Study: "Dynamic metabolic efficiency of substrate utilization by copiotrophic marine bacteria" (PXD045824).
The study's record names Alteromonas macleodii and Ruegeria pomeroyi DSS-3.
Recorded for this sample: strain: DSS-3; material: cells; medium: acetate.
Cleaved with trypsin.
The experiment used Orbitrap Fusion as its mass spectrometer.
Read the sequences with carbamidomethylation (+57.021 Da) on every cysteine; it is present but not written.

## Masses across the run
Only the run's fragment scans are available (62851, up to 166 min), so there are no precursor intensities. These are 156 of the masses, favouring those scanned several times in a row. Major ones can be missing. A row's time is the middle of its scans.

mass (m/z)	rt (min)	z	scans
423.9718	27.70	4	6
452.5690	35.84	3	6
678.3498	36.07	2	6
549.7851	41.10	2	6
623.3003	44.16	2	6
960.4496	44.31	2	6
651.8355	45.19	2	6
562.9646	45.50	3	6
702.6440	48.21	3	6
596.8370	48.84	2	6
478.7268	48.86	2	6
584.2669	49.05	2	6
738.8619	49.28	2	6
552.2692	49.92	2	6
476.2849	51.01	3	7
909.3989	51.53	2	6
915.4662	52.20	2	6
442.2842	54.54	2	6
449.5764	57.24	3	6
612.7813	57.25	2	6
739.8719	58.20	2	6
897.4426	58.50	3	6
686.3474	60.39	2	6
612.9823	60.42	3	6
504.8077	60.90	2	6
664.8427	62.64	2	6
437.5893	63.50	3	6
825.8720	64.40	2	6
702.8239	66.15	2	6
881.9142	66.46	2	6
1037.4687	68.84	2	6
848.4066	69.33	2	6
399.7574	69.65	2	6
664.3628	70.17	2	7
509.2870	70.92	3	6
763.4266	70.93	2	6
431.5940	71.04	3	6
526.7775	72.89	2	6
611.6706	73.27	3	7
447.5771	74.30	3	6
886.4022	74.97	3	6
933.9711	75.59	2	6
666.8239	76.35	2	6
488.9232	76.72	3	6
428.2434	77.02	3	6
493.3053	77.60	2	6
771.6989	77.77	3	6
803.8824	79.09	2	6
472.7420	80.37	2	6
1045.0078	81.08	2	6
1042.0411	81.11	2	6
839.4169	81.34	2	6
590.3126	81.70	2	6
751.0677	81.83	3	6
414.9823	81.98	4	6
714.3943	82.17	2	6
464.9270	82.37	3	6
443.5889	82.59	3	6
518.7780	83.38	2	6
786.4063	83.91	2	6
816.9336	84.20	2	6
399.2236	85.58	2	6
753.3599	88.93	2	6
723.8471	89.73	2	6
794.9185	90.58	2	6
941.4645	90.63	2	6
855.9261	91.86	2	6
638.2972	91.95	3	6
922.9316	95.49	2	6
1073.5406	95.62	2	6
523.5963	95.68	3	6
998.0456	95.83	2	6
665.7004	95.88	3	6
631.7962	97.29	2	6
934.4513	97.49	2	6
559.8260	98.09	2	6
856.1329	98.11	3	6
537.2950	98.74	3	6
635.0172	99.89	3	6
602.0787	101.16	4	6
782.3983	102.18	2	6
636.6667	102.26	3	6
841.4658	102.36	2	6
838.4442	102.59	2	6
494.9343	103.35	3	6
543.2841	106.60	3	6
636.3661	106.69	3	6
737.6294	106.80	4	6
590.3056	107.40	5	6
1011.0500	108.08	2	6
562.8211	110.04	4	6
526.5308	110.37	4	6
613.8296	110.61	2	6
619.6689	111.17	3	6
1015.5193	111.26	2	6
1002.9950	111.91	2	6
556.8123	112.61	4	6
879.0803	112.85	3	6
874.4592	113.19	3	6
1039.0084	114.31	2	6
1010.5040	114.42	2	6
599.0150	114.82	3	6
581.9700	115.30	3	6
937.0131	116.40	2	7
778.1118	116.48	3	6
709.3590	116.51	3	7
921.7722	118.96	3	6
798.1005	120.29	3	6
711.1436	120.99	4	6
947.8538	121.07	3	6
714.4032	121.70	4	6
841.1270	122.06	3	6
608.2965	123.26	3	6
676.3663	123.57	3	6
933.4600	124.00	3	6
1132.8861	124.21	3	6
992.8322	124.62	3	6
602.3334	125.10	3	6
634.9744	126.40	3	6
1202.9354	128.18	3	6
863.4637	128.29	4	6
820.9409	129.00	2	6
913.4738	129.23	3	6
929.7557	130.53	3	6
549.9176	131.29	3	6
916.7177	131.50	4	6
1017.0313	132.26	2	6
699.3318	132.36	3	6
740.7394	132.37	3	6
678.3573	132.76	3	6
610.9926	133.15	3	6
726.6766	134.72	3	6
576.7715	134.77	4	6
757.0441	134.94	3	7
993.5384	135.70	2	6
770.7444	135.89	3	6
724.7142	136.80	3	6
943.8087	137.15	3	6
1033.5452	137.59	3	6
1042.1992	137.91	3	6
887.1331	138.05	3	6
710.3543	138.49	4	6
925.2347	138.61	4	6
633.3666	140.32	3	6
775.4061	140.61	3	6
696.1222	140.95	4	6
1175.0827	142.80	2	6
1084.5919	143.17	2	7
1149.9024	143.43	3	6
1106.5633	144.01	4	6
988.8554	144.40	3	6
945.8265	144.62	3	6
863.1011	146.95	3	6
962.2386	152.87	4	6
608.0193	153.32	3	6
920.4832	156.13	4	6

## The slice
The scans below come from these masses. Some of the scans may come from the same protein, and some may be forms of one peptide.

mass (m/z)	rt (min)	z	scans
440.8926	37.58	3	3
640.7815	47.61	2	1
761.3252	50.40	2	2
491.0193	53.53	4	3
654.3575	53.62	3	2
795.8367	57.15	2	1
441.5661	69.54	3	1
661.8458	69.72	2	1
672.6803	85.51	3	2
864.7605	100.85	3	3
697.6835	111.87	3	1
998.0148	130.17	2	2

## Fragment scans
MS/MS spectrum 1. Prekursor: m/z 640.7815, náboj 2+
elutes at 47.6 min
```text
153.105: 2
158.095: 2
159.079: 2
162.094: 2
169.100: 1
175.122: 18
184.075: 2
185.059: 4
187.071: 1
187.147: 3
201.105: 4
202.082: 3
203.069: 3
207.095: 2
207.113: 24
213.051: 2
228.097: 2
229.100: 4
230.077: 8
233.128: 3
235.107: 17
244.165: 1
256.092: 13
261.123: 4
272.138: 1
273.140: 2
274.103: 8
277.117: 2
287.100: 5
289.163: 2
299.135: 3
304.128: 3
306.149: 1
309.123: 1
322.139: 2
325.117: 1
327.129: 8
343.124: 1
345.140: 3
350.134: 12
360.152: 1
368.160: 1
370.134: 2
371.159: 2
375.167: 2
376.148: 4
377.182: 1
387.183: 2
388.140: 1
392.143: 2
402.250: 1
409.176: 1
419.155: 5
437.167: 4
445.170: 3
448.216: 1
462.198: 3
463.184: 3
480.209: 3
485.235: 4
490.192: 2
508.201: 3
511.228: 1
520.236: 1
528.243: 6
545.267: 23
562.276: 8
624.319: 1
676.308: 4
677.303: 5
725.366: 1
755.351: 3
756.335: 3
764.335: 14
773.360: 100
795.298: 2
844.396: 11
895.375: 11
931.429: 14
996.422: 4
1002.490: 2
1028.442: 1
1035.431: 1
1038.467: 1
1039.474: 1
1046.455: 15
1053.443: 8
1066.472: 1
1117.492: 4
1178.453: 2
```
Candidate sequences:
1. YADSAPMPASDR - almost certain, 99%
Matched peaks: internal-AD 187.071, internal-PM-CO 201.105, a2 207.113, internal-PM 229.100, b2 235.107, internal-ADS-H2O 256.092, y2-H2O 272.138, internal-ADS 274.103, a3 322.139, internal-ADSA 345.140, b3 350.134, y3-NH3 360.152, y7^2+ 387.183, b4-H2O 419.155, b4 437.167, y4 448.216, a5 480.209, b5-H2O 490.192, b5 508.201, y5-NH3 528.243, y5 545.267, y6 676.308, y7-H2O 755.351, y7-NH3 756.335, y7 773.360, y8 844.396, y9 931.429, y10-H2O 1028.442, y10 1046.455, y11 1117.492
Probably co-isolated: NDGTMSDCLNR, 2+, precursor 641.76. Ions: b2 230.077, b3 287.100, y2 289.163, y4 562.276, y5 677.303, y6 764.335, y7 895.375, y8 996.422, y9 1053.443

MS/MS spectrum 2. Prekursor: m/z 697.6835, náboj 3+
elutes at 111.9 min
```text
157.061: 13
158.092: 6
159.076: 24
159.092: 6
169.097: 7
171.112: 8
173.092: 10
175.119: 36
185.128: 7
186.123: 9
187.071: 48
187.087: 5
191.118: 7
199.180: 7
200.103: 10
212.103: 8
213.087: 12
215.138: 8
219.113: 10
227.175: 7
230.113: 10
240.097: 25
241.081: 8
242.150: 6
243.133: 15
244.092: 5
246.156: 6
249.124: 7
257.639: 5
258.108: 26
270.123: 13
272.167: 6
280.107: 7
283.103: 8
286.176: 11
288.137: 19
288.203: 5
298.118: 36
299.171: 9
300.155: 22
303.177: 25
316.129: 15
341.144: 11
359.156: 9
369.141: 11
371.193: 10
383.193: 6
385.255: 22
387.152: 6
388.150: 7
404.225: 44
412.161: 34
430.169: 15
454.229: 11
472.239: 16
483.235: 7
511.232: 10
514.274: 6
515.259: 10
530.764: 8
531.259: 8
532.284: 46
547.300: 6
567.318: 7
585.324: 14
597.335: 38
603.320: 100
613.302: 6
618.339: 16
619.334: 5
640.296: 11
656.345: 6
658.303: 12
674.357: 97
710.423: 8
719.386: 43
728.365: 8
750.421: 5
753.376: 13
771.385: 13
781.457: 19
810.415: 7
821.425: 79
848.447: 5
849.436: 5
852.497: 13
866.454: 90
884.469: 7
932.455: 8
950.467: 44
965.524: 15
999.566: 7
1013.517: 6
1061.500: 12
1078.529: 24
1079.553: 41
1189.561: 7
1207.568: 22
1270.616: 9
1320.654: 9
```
Candidate sequences:
1. GELGETALLEQEFAAQTGAR - almost certain, 99%
Matched peaks: y1-NH3 158.092, a2 159.076, internal-LG 171.112, internal-TA 173.092, y1 175.119, internal-AL 185.128, b2 187.071, internal-FA-CO 191.118, internal-LL-CO 199.180, internal-AQ 200.103, internal-QT-H2O 212.103, internal-EL-CO 215.138, internal-FA 219.113, internal-LL 227.175, internal-QT 230.113, internal-EQ-H2O 240.097, internal-EL 243.133, y2 246.156, y5-H2O^2+ 257.639, internal-EQ 258.108, internal-TAL 286.176, b3 300.155, y3 303.177, internal-GETA 359.156, internal-EQE-H2O 369.141, internal-LEQ 371.193, internal-EQE 387.152, y4 404.225, y5-H2O 514.274, y5-NH3 515.259, y10-H2O^2+ 530.764, y10-NH3^2+ 531.259, y5 532.284, y6 603.320, b7-H2O 640.296, y7-H2O 656.345, b7 658.303, y7 674.357, b8-H2O 753.376, b8 771.385, y8 821.425, b9-H2O 866.454, b9 884.469, y9-H2O 932.455, y9 950.467, b10 1013.517, y10-NH3 1061.500, y10 1078.529, y11-H2O 1189.561, y11 1207.568, b12 1270.616, y12 1320.654

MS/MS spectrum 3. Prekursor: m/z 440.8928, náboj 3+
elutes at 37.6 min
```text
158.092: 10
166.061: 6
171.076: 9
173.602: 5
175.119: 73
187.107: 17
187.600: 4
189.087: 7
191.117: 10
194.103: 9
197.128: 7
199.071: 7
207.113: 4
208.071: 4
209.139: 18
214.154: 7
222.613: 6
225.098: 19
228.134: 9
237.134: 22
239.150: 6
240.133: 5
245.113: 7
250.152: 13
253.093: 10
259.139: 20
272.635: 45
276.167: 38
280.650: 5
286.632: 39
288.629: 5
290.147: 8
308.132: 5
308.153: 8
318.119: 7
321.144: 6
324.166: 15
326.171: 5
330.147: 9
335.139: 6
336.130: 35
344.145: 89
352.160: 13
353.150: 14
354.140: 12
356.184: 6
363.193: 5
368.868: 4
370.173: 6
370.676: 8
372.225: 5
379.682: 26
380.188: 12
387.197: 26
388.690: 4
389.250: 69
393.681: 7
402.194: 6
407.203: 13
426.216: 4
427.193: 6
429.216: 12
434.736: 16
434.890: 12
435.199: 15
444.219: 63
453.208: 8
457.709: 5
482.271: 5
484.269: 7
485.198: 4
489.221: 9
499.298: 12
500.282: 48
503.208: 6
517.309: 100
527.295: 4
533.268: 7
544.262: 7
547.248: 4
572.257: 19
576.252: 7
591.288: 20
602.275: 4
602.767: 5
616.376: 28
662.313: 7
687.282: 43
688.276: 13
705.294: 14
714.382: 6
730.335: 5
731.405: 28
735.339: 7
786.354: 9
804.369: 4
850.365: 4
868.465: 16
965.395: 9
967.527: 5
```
Candidate sequences:
1. ESHVHDVQITR - almost certain, 99%
Matched peaks: y1-NH3 158.092, y1 175.119, a2 189.087, b2-H2O 199.071, internal-HV-CO 209.139, internal-SH 225.098, internal-HV 237.134, y4-H2O^2+ 250.152, internal-HD 253.093, y2-NH3 259.139, y2 276.167, b5-H2O^2+ 286.632, internal-SHV 324.166, b3-H2O 336.130, b6-H2O^2+ 344.145, internal-VHD 352.160, b6^2+ 353.150, b3 354.140, y9^3+ 368.868, y3-NH3 372.225, y3 389.250, b7-H2O^2+ 393.681, y7^2+ 434.736, precursor-H2O^3+ 434.890, b4-H2O 435.199, b4 453.208, b8-H2O^2+ 457.709, y8^2+ 484.269, internal-HVHD 489.221, y4-H2O 499.298, y4-NH3 500.282, y4 517.309, b5-H2O 572.257, y5 616.376, b6-H2O 687.282, b6 705.294, y6-NH3 714.382, y6 731.405, b7-H2O 786.354, b7 804.369, y7 868.465, y8 967.527
Probably co-isolated: VQKDDGSFGPDR, 3+, precursor 440.88. Ions: b2 228.134, y2 290.147, y3 387.197, y4 444.219, y5 591.288, b7 730.335, y7 735.339, y8 850.365, y9 965.395

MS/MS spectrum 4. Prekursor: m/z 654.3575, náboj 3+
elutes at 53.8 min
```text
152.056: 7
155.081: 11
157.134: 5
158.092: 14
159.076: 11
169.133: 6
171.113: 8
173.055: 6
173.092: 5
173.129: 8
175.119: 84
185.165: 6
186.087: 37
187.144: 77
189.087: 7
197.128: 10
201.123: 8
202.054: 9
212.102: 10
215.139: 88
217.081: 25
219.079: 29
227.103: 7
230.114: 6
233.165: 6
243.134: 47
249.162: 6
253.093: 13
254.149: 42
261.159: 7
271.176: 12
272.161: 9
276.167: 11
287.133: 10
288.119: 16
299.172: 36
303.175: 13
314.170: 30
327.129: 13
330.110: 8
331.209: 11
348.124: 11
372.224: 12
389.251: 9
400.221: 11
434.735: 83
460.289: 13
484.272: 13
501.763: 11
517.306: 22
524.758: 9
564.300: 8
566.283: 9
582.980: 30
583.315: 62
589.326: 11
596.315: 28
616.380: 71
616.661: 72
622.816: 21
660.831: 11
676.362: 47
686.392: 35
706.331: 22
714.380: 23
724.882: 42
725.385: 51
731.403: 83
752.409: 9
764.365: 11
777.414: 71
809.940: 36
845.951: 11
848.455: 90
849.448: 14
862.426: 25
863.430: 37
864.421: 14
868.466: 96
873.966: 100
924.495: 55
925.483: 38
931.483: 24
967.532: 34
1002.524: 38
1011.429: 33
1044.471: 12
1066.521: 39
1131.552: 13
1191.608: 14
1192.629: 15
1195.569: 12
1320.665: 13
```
Against scan 3, this peptide measures about 640.39 Da heavier. Recurring here: that scan's y3, y4, y5, y6, y7, y7^2+, y8 and y8^2+.
Candidate sequences:
1. ITGAGLKESHVHDVQITR - almost certain, 99%
Matched peaks: y1-NH3 158.092, internal-TG 159.076, internal-GL 171.113, y1 175.119, internal-GAG 186.087, a2 187.144, internal-ES-CO 189.087, b2-H2O 197.128, internal-TGA-H2O 212.102, b2 215.139, internal-ES 217.081, internal-TGA 230.114, internal-HD 253.093, b3-H2O 254.149, b3 272.161, y2 276.167, internal-TGAG 287.133, internal-GAGL 299.172, y3-NH3 372.224, y3 389.251, b5 400.221, y7^2+ 434.735, y8^2+ 484.272, y4 517.306, y16^3+ 582.980, y16^3+ 13C 583.315, y10^2+ 596.315, y5 616.380, y17^3+ 616.661, y11^2+ 660.831, y6-NH3 714.380, y12^2+ 724.882, y12^2+ 13C 725.385, y6 731.403, y14^2+ 809.940, y7 868.466, y16^2+ 873.966, y17^2+ 924.495, y8 967.532, y10 1191.608, y11 1320.665
Probably co-isolated: IEAM[Oxidation]ATSEALTR, 2+, precursor 654.83. Ions: b2 243.134, b3 314.170, y4 460.289, y5 589.326, y6 676.362, y7 777.414, y10 1066.521, y11 1195.569

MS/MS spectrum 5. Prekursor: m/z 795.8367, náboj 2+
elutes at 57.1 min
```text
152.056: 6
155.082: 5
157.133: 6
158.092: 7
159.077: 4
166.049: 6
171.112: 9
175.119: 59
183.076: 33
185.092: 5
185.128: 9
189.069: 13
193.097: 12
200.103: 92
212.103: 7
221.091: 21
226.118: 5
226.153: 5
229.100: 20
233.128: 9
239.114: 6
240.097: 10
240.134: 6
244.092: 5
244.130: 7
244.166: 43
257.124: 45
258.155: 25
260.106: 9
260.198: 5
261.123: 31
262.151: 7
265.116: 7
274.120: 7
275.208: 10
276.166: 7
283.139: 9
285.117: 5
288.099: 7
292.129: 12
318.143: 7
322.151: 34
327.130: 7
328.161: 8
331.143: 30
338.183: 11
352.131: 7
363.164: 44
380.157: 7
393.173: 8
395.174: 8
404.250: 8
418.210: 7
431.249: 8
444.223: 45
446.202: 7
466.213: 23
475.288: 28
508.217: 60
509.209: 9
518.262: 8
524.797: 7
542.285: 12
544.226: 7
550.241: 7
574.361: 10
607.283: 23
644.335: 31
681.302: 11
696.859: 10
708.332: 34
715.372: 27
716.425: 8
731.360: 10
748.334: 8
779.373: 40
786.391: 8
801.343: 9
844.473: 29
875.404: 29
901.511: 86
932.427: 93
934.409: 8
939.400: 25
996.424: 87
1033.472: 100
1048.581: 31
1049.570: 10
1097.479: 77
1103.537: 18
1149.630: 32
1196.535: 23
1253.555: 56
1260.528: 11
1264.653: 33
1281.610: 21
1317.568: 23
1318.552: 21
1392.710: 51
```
Candidate sequences:
1. AAMGYTGCATVGEM[Oxidation]R - almost certain, 99%
Matched peaks: y1-NH3 158.092, y1 175.119, y2-CH4SO 258.155, internal-AMG 260.106, b3 274.120, y2 322.151, b4 331.143, internal-MGY 352.131, y4 508.217, y5 607.283, y6-CH4SO 644.335, y6 708.332, y7-CH4SO 715.372, y7 779.373, y8-CH4SO 875.404, y9-CH4SO 932.427, y8 939.400, y9 996.424, y10-CH4SO 1033.472, y10 1097.479, y11-CH4SO 1196.535, y12-CH4SO 1253.555, y11 1260.528, y12 1317.568

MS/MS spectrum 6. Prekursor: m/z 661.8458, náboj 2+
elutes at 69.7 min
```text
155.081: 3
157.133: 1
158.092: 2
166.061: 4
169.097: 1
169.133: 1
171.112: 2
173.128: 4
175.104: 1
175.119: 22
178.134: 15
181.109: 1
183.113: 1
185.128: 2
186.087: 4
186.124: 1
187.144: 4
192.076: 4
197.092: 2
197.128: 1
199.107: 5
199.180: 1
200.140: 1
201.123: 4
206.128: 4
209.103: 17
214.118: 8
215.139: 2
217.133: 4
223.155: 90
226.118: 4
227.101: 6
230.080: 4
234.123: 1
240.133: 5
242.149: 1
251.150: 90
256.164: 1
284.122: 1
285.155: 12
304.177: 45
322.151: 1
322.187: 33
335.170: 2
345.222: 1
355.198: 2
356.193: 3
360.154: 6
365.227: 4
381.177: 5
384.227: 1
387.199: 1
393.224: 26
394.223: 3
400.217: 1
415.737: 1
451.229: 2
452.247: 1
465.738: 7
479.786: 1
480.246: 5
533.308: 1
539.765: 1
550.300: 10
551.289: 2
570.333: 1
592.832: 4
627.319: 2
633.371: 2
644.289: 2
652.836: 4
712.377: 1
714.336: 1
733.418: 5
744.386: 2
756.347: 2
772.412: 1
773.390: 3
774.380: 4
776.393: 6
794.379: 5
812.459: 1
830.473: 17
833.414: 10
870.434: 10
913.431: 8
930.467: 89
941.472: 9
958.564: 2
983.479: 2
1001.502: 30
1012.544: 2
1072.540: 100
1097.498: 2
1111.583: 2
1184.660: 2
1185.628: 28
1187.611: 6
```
Candidate sequences:
1. HLAAPGPEVFER - almost certain, 99%
Matched peaks: internal-PG 155.081, internal-LA-CO 157.133, y1-NH3 158.092, internal-AP 169.097, y1 175.119, internal-LA 185.128, internal-PE-CO 199.107, a2 223.155, internal-APG 226.118, internal-PE 227.101, internal-AAP 240.133, b2 251.150, internal-LAA 256.164, internal-GPE 284.122, b3-H2O 304.177, b3 322.187, a4 365.227, internal-PGPE 381.177, b8^2+ 387.199, b4 393.224, y3 451.229, y8^2+ 465.738, internal-PGPEV 480.246, y4 550.300, precursor-H2O^2+ 652.836, b8 773.390, y6 776.393, y7 833.414, y8-NH3 913.431, y8 930.467, y9 1001.502, y10 1072.540, y11 1185.628

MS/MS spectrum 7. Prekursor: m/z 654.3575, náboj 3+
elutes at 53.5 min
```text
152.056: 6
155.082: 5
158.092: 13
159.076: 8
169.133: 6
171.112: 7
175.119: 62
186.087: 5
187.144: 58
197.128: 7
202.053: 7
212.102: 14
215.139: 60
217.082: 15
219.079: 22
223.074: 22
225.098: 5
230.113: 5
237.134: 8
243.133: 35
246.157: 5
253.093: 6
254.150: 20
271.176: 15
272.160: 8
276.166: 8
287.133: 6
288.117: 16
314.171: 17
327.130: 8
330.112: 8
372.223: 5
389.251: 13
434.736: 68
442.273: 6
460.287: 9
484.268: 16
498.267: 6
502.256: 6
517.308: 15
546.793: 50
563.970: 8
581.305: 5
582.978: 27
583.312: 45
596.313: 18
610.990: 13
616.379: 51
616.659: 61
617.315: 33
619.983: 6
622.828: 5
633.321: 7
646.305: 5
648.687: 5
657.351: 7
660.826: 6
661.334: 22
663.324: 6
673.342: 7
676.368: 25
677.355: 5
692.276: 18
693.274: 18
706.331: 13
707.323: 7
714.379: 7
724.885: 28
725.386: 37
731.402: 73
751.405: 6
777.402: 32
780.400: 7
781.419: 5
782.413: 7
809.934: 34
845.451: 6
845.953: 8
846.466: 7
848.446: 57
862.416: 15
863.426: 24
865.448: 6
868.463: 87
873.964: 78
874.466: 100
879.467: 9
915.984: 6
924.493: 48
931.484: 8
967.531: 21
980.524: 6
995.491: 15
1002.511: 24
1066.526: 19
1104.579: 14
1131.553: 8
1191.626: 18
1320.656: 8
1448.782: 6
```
The same precursor as scan 4 and at about the same time. The peaks in common include that scan's y11, y11^2+, y12^2+, y14^2+, y16^2+, y16^3+, y17^2+ and y17^3+.
Candidate sequences:
1. ITGAGLKESHVHDVQITR - almost certain, 99%
Matched peaks: y1-NH3 158.092, internal-TG 159.076, internal-GL 171.112, y1 175.119, internal-GAG 186.087, a2 187.144, b2-H2O 197.128, internal-TGA-H2O 212.102, b2 215.139, internal-ES 217.082, internal-SH 225.098, internal-TGA 230.113, internal-HV 237.134, internal-HD 253.093, b3-H2O 254.150, b3 272.160, y2 276.166, internal-TGAG 287.133, y3-NH3 372.223, y3 389.251, y7^2+ 434.736, y8^2+ 484.268, y4 517.308, y15^3+ 563.970, y16^3+ 582.978, y16^3+ 13C 583.312, y10^2+ 596.313, y5 616.379, y17^3+ 616.659, precursor-NH3^3+ 648.687, y11^2+ 660.826, b13^2+ 673.342, y6-NH3 714.379, y12^2+ 724.885, y12^2+ 13C 725.386, y6 731.402, y13^2+ 781.419, y14^2+ 809.934, y15^2+ 845.451, y15^2+ 13C 845.953, y16-NH3^2+ 865.448, y7 868.463, y16^2+ 873.964, y16^2+ 13C 874.466, y17-NH3^2+ 915.984, y17^2+ 924.493, y8 967.531, y9 1104.579, y10 1191.626, y11 1320.656

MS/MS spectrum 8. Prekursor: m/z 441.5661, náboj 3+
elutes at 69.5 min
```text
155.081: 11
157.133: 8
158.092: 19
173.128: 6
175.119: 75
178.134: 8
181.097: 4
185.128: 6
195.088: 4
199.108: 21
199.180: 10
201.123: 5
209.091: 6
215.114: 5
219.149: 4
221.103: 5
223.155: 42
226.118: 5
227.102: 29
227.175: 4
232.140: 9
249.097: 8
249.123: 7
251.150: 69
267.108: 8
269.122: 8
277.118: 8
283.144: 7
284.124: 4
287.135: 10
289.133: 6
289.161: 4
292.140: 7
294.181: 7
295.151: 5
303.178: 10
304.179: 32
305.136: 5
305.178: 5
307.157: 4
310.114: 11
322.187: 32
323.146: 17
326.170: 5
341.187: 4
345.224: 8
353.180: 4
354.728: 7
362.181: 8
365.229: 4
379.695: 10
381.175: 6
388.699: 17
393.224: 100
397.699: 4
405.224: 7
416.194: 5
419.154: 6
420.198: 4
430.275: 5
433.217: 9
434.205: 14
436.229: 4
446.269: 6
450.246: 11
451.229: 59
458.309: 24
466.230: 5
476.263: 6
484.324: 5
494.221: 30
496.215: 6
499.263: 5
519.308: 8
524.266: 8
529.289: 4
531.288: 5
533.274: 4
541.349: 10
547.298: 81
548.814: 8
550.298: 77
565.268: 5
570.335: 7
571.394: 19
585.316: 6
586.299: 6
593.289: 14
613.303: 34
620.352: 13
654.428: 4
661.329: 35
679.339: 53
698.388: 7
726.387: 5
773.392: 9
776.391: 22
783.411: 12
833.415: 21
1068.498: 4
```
The same neutral mass as scan 6, at another charge and at about the same time. The peaks in common include scan 6's b3, b4, b8, y1, y3, y4, y6 and y7.
Candidate sequences:
1. HLAAPGPEVFER - almost certain, 99%
Matched peaks: internal-PG 155.081, internal-LA-CO 157.133, y1-NH3 158.092, y1 175.119, internal-LA 185.128, internal-PE-CO 199.108, internal-PE-H2O 209.091, a2 223.155, y3^2+ 226.118, internal-PE 227.102, internal-FE-CO 249.123, b2 251.150, internal-FE 277.118, internal-GPE 284.124, y2-NH3 287.135, b3-H2O 304.179, b3 322.187, internal-PEV 326.170, a4 365.229, y6-H2O^2+ 379.695, internal-PGPE 381.175, y6^2+ 388.699, b4 393.224, y3-H2O 433.217, y3-NH3 434.205, y3 451.229, b6-H2O 529.289, y4-NH3 533.274, b6 547.298, y4 550.298, y5-H2O 661.329, y5 679.339, b8 773.392, y6 776.391, y7 833.415
Probably co-isolated: ANHLEPGAGHYGIFAGR, 4+, precursor 442.47. Ions: y2 232.140, y3 303.178, b3 323.146, b4 436.229, y4 450.246, b5 565.268, y6 620.352, y7 783.411

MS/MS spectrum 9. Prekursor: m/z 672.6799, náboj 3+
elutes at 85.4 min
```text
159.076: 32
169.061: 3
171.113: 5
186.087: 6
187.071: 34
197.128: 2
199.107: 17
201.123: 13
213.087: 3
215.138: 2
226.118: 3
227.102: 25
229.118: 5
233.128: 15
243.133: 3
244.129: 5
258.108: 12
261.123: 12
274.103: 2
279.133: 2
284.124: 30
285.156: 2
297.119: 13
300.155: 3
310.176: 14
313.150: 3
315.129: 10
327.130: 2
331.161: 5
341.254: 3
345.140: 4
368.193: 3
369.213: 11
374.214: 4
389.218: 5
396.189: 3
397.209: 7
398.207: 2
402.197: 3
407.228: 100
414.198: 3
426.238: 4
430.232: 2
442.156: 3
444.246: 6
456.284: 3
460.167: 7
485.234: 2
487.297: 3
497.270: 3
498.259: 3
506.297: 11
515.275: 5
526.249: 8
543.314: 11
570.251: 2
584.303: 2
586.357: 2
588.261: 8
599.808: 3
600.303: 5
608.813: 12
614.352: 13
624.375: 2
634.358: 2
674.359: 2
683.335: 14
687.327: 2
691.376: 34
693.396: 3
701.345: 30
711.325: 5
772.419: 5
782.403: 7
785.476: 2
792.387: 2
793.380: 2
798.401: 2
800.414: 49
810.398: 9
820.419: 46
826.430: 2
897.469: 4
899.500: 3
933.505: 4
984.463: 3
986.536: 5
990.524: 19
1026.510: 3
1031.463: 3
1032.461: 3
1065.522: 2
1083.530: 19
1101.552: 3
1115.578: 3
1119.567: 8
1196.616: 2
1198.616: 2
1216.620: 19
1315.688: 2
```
Candidate sequences:
1. DAASDKLVPEGIEGQVPYK - almost certain, 99%
Matched peaks: a2 159.076, b2-H2O 169.061, internal-GI 171.113, internal-GQ 186.087, b2 187.071, internal-VP 197.128, internal-PE-CO 199.107, internal-IE-CO 215.138, internal-PE 227.102, internal-PY-CO 233.128, internal-IE 243.133, internal-DK 244.129, b3 258.108, internal-PY 261.123, internal-ASD 274.103, internal-PEG 284.124, internal-GQV 285.156, internal-EGQ-H2O 297.119, internal-EGI 300.155, y2 310.176, internal-SDK-H2O 313.150, internal-EGQ 315.129, b4-H2O 327.130, internal-SDK 331.161, internal-KLV 341.254, b4 345.140, y3-H2O 389.218, internal-PEGI 397.209, y7-NH3^2+ 402.197, y3 407.228, internal-EGQV 414.198, b5-H2O 442.156, internal-SDKL 444.246, internal-DKLV 456.284, b5 460.167, y4 506.297, internal-PEGIE 526.249, b6-H2O 570.251, b6 588.261, y11-H2O^2+ 599.808, y11-NH3^2+ 600.303, y11^2+ 608.813, y5 634.358, b7-H2O 683.335, y6 691.376, b7 701.345, a8 772.419, b8-H2O 782.403, b8 800.414, y7 820.419, b9 897.469, y8 933.505, y9 990.524, b10 1026.510, b11-H2O 1065.522, b11 1083.530, y10-H2O 1101.552, y10 1119.567, b12 1196.616, y11-H2O 1198.616, y11 1216.620, y12 1315.688

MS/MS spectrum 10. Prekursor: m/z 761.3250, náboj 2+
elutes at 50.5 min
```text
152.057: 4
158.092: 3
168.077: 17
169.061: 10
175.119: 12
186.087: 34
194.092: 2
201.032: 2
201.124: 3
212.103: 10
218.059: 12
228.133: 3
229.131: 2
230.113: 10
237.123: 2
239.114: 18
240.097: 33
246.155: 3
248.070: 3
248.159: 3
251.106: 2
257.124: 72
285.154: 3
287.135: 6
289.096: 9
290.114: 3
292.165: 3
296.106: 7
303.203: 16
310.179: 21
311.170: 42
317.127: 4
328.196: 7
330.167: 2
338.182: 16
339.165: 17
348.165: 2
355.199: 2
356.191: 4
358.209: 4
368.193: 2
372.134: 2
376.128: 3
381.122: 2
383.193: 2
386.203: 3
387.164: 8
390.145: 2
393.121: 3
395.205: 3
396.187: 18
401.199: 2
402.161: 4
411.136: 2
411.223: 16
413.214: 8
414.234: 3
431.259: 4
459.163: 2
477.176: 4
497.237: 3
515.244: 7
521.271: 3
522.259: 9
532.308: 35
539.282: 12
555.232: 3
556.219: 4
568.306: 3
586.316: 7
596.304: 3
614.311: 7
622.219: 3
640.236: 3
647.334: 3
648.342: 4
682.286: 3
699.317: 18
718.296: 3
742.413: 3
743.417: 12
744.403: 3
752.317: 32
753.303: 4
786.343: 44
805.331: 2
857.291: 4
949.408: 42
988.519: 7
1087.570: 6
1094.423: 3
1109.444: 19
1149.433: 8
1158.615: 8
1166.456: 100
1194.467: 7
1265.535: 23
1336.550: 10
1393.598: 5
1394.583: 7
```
Candidate sequences:
1. QGAVGCYSCQTYK - almost certain, 99%
Matched peaks: a2 158.092, b2-H2O 168.077, b2-NH3 169.061, b2 186.087, internal-QT-H2O 212.103, internal-GC 218.059, internal-GAV 228.133, a3 229.131, internal-QT 230.113, b3-H2O 239.114, b3-NH3 240.097, internal-SC 248.070, b3 257.124, internal-GAVG 285.154, internal-CQ 289.096, y2-H2O 292.165, y2 310.179, internal-VGC 317.127, a4 328.196, b4-H2O 338.182, b4-NH3 339.165, b4 356.191, internal-CQT-H2O 372.134, internal-SCQ 376.128, internal-GCY 381.122, internal-CQT 390.145, internal-CYS-H2O 393.121, b5-H2O 395.205, b5-NH3 396.187, internal-CYS 411.136, y3 411.223, b5 413.214, internal-SCQT 477.176, y4-H2O 521.271, y4-NH3 522.259, y4 539.282, y8^2+ 555.232, b6-NH3 556.219, y5-NH3 682.286, y5 699.317, b7-H2O 718.296, precursor-H2O^2+ 752.317, y6 786.343, b8-H2O 805.331, y7 949.408, b10-NH3 1094.423, y8 1109.444, y9-NH3 1149.433, y9 1166.456, b11-H2O 1194.467, y10 1265.535, y11 1336.550, y12 1393.598

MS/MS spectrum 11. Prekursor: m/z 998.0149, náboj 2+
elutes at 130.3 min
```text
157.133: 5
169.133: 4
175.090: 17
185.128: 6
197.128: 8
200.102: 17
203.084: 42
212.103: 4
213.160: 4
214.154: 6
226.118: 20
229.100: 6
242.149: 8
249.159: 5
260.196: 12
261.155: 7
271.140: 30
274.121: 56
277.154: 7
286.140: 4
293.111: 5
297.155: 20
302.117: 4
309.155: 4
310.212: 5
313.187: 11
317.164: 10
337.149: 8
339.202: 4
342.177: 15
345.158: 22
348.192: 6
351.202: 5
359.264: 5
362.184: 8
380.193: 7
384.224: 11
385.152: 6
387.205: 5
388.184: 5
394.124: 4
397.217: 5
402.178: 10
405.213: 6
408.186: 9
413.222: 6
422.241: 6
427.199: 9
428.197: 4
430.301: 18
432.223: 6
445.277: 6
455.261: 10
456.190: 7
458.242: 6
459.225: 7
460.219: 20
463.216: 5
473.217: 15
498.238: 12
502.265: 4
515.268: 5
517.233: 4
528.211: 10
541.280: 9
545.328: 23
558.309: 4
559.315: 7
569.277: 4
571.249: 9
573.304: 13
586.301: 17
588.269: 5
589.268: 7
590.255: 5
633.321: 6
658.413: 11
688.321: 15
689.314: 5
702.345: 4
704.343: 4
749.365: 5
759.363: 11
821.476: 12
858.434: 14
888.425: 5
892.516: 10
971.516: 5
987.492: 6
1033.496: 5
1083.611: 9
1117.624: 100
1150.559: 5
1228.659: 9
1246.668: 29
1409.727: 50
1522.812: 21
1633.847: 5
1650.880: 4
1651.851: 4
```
Candidate sequences:
1. AMAAQLYEPQAYIDAVLK - almost certain, 99%
Matched peaks: a2 175.090, internal-AQ 200.102, b2 203.084, internal-VL 213.160, internal-QL-CO 214.154, internal-PQ 226.118, internal-QL 242.149, internal-LY-CO 249.159, y2 260.196, internal-AAQ 271.140, b3 274.121, internal-LY 277.154, internal-DAV 286.140, internal-YE 293.111, internal-PQA 297.155, internal-AQL 313.187, a4 317.164, b4 345.158, internal-AYI 348.192, y3 359.264, internal-AAQL 384.224, internal-MAAQ 402.178, internal-QLY 405.213, y4 430.301, b5-NH3 456.190, internal-PQAY 460.219, internal-AYID 463.216, b5 473.217, y5 545.328, a6 558.309, y10^2+ 559.315, b6-NH3 569.277, internal-PQAYI 573.304, b6 586.301, y6 658.413, b7 749.365, y7 821.476, y8 892.516, y10 1117.624, y11-H2O 1228.659, y11 1246.668, y12 1409.727, y13 1522.812, y14-NH3 1633.847, y14 1650.880

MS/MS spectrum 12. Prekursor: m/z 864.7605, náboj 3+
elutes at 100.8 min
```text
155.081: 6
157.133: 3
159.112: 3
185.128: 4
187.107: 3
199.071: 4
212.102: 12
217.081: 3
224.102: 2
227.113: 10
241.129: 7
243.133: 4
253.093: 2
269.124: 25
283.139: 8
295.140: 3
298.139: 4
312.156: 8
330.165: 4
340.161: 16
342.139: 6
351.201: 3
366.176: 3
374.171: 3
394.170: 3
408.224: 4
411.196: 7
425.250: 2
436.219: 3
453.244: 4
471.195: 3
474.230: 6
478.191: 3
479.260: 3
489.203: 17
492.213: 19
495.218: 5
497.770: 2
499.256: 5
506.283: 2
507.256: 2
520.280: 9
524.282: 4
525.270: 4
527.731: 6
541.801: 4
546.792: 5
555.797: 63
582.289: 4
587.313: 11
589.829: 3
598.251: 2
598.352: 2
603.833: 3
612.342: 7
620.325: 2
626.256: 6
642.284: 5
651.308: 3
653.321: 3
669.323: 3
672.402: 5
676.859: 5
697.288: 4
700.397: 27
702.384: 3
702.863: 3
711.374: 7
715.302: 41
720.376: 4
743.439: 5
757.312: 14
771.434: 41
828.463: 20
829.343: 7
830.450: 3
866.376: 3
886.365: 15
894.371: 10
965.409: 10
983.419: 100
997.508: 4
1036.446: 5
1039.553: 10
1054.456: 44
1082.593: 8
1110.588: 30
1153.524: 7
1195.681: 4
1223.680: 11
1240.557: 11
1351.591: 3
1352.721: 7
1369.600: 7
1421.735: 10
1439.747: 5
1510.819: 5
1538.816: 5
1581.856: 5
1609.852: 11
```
Candidate sequences: unassigned

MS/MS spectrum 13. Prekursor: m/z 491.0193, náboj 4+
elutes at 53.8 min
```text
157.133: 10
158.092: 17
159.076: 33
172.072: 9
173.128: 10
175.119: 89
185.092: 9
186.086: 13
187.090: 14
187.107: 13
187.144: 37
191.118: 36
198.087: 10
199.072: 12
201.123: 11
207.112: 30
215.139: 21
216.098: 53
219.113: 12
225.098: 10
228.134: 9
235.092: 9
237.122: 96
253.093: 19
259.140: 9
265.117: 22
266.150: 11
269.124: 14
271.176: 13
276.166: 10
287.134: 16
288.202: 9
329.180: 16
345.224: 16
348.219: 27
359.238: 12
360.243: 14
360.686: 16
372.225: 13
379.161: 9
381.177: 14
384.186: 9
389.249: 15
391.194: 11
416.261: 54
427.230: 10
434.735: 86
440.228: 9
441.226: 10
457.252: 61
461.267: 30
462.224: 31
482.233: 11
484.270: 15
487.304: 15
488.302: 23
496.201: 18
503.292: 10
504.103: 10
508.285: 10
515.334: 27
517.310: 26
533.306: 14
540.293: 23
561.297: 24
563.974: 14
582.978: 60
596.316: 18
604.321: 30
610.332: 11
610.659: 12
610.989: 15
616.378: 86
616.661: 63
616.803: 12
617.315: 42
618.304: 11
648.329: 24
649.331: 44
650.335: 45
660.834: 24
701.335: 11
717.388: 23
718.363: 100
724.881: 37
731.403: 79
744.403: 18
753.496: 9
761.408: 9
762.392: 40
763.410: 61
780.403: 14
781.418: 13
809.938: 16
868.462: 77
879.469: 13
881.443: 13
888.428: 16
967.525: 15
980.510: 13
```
The same neutral mass as scan 4, in a different charge state and at about the same time. The peaks in common include scan 4's y8, y8^2+, y10^2+, y11^2+, y12^2+, y14^2+, y16^3+ and y17^3+.
Candidate sequences:
1. ITGAGLKESHVHDVQITR - almost certain, 99%
Matched peaks: y1-NH3 158.092, y1 175.119, internal-GAG 186.086, a2 187.144, b2 215.139, y2-NH3 259.140, y2 276.166, internal-TGAG 287.134, y3-NH3 372.225, y3 389.249, y7^2+ 434.735, internal-KESH 482.233, y8^2+ 484.270, y4 517.310, y14^3+ 540.293, y15^3+ 563.974, y16^3+ 582.978, y10^2+ 596.316, y5 616.378, y17^3+ 616.661, y11^2+ 660.834, y12^2+ 724.881, y6 731.403, y13^2+ 781.418, y14^2+ 809.938, y7 868.462, y8 967.525
Probably co-isolated: TYNFPQGR, 2+, precursor 491.74. Ions: b2 265.117, b3 379.161, y4 457.252, y5 604.321, y6 718.363

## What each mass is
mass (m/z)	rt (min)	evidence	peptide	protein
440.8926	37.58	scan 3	ESHVHDVQITR	guaB
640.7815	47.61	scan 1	YADSAPMPASDR	Aminotransferase, DegT/DnrJ/EryC1/StrS family (Q5LPQ3)
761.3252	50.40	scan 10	QGAVGCYSCQTYK	Aminotransferase, DegT/DnrJ/EryC1/StrS family (Q5LPQ3)
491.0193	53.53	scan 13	ITGAGLKESHVHDVQITR	guaB
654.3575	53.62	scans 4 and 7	ITGAGLKESHVHDVQITR	guaB
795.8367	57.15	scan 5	AAMGYTGCATVGEM[Oxidation]R	guaB
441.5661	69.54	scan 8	HLAAPGPEVFER	Aminotransferase, DegT/DnrJ/EryC1/StrS family (Q5LPQ3)
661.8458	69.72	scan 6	HLAAPGPEVFER	Aminotransferase, DegT/DnrJ/EryC1/StrS family (Q5LPQ3)
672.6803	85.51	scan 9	DAASDKLVPEGIEGQVPYK	guaB
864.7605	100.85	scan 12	unlabelled	-
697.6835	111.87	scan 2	GELGETALLEQEFAAQTGAR	Aminotransferase, DegT/DnrJ/EryC1/StrS family (Q5LPQ3)
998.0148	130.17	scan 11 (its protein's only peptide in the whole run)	AMAAQLYEPQAYIDAVLK	phaD (rests on one peptide)

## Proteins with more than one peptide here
- Scans 1, 2, 6, 8 and 10: 4 peptides of Aminotransferase, DegT/DnrJ/EryC1/StrS family (SPO2795, Q5LPQ3). These scans cover residues 40-59, 179-191, 225-236 and 349-360 of its 396 residues.
- Scans 3, 4, 5, 7, 9 and 13: 4 peptides of Inosine-5'-monophosphate dehydrogenase (guaB, Q5LRT5). These scans cover residues 401-419, 435-449 and 457-474 of its 482 residues.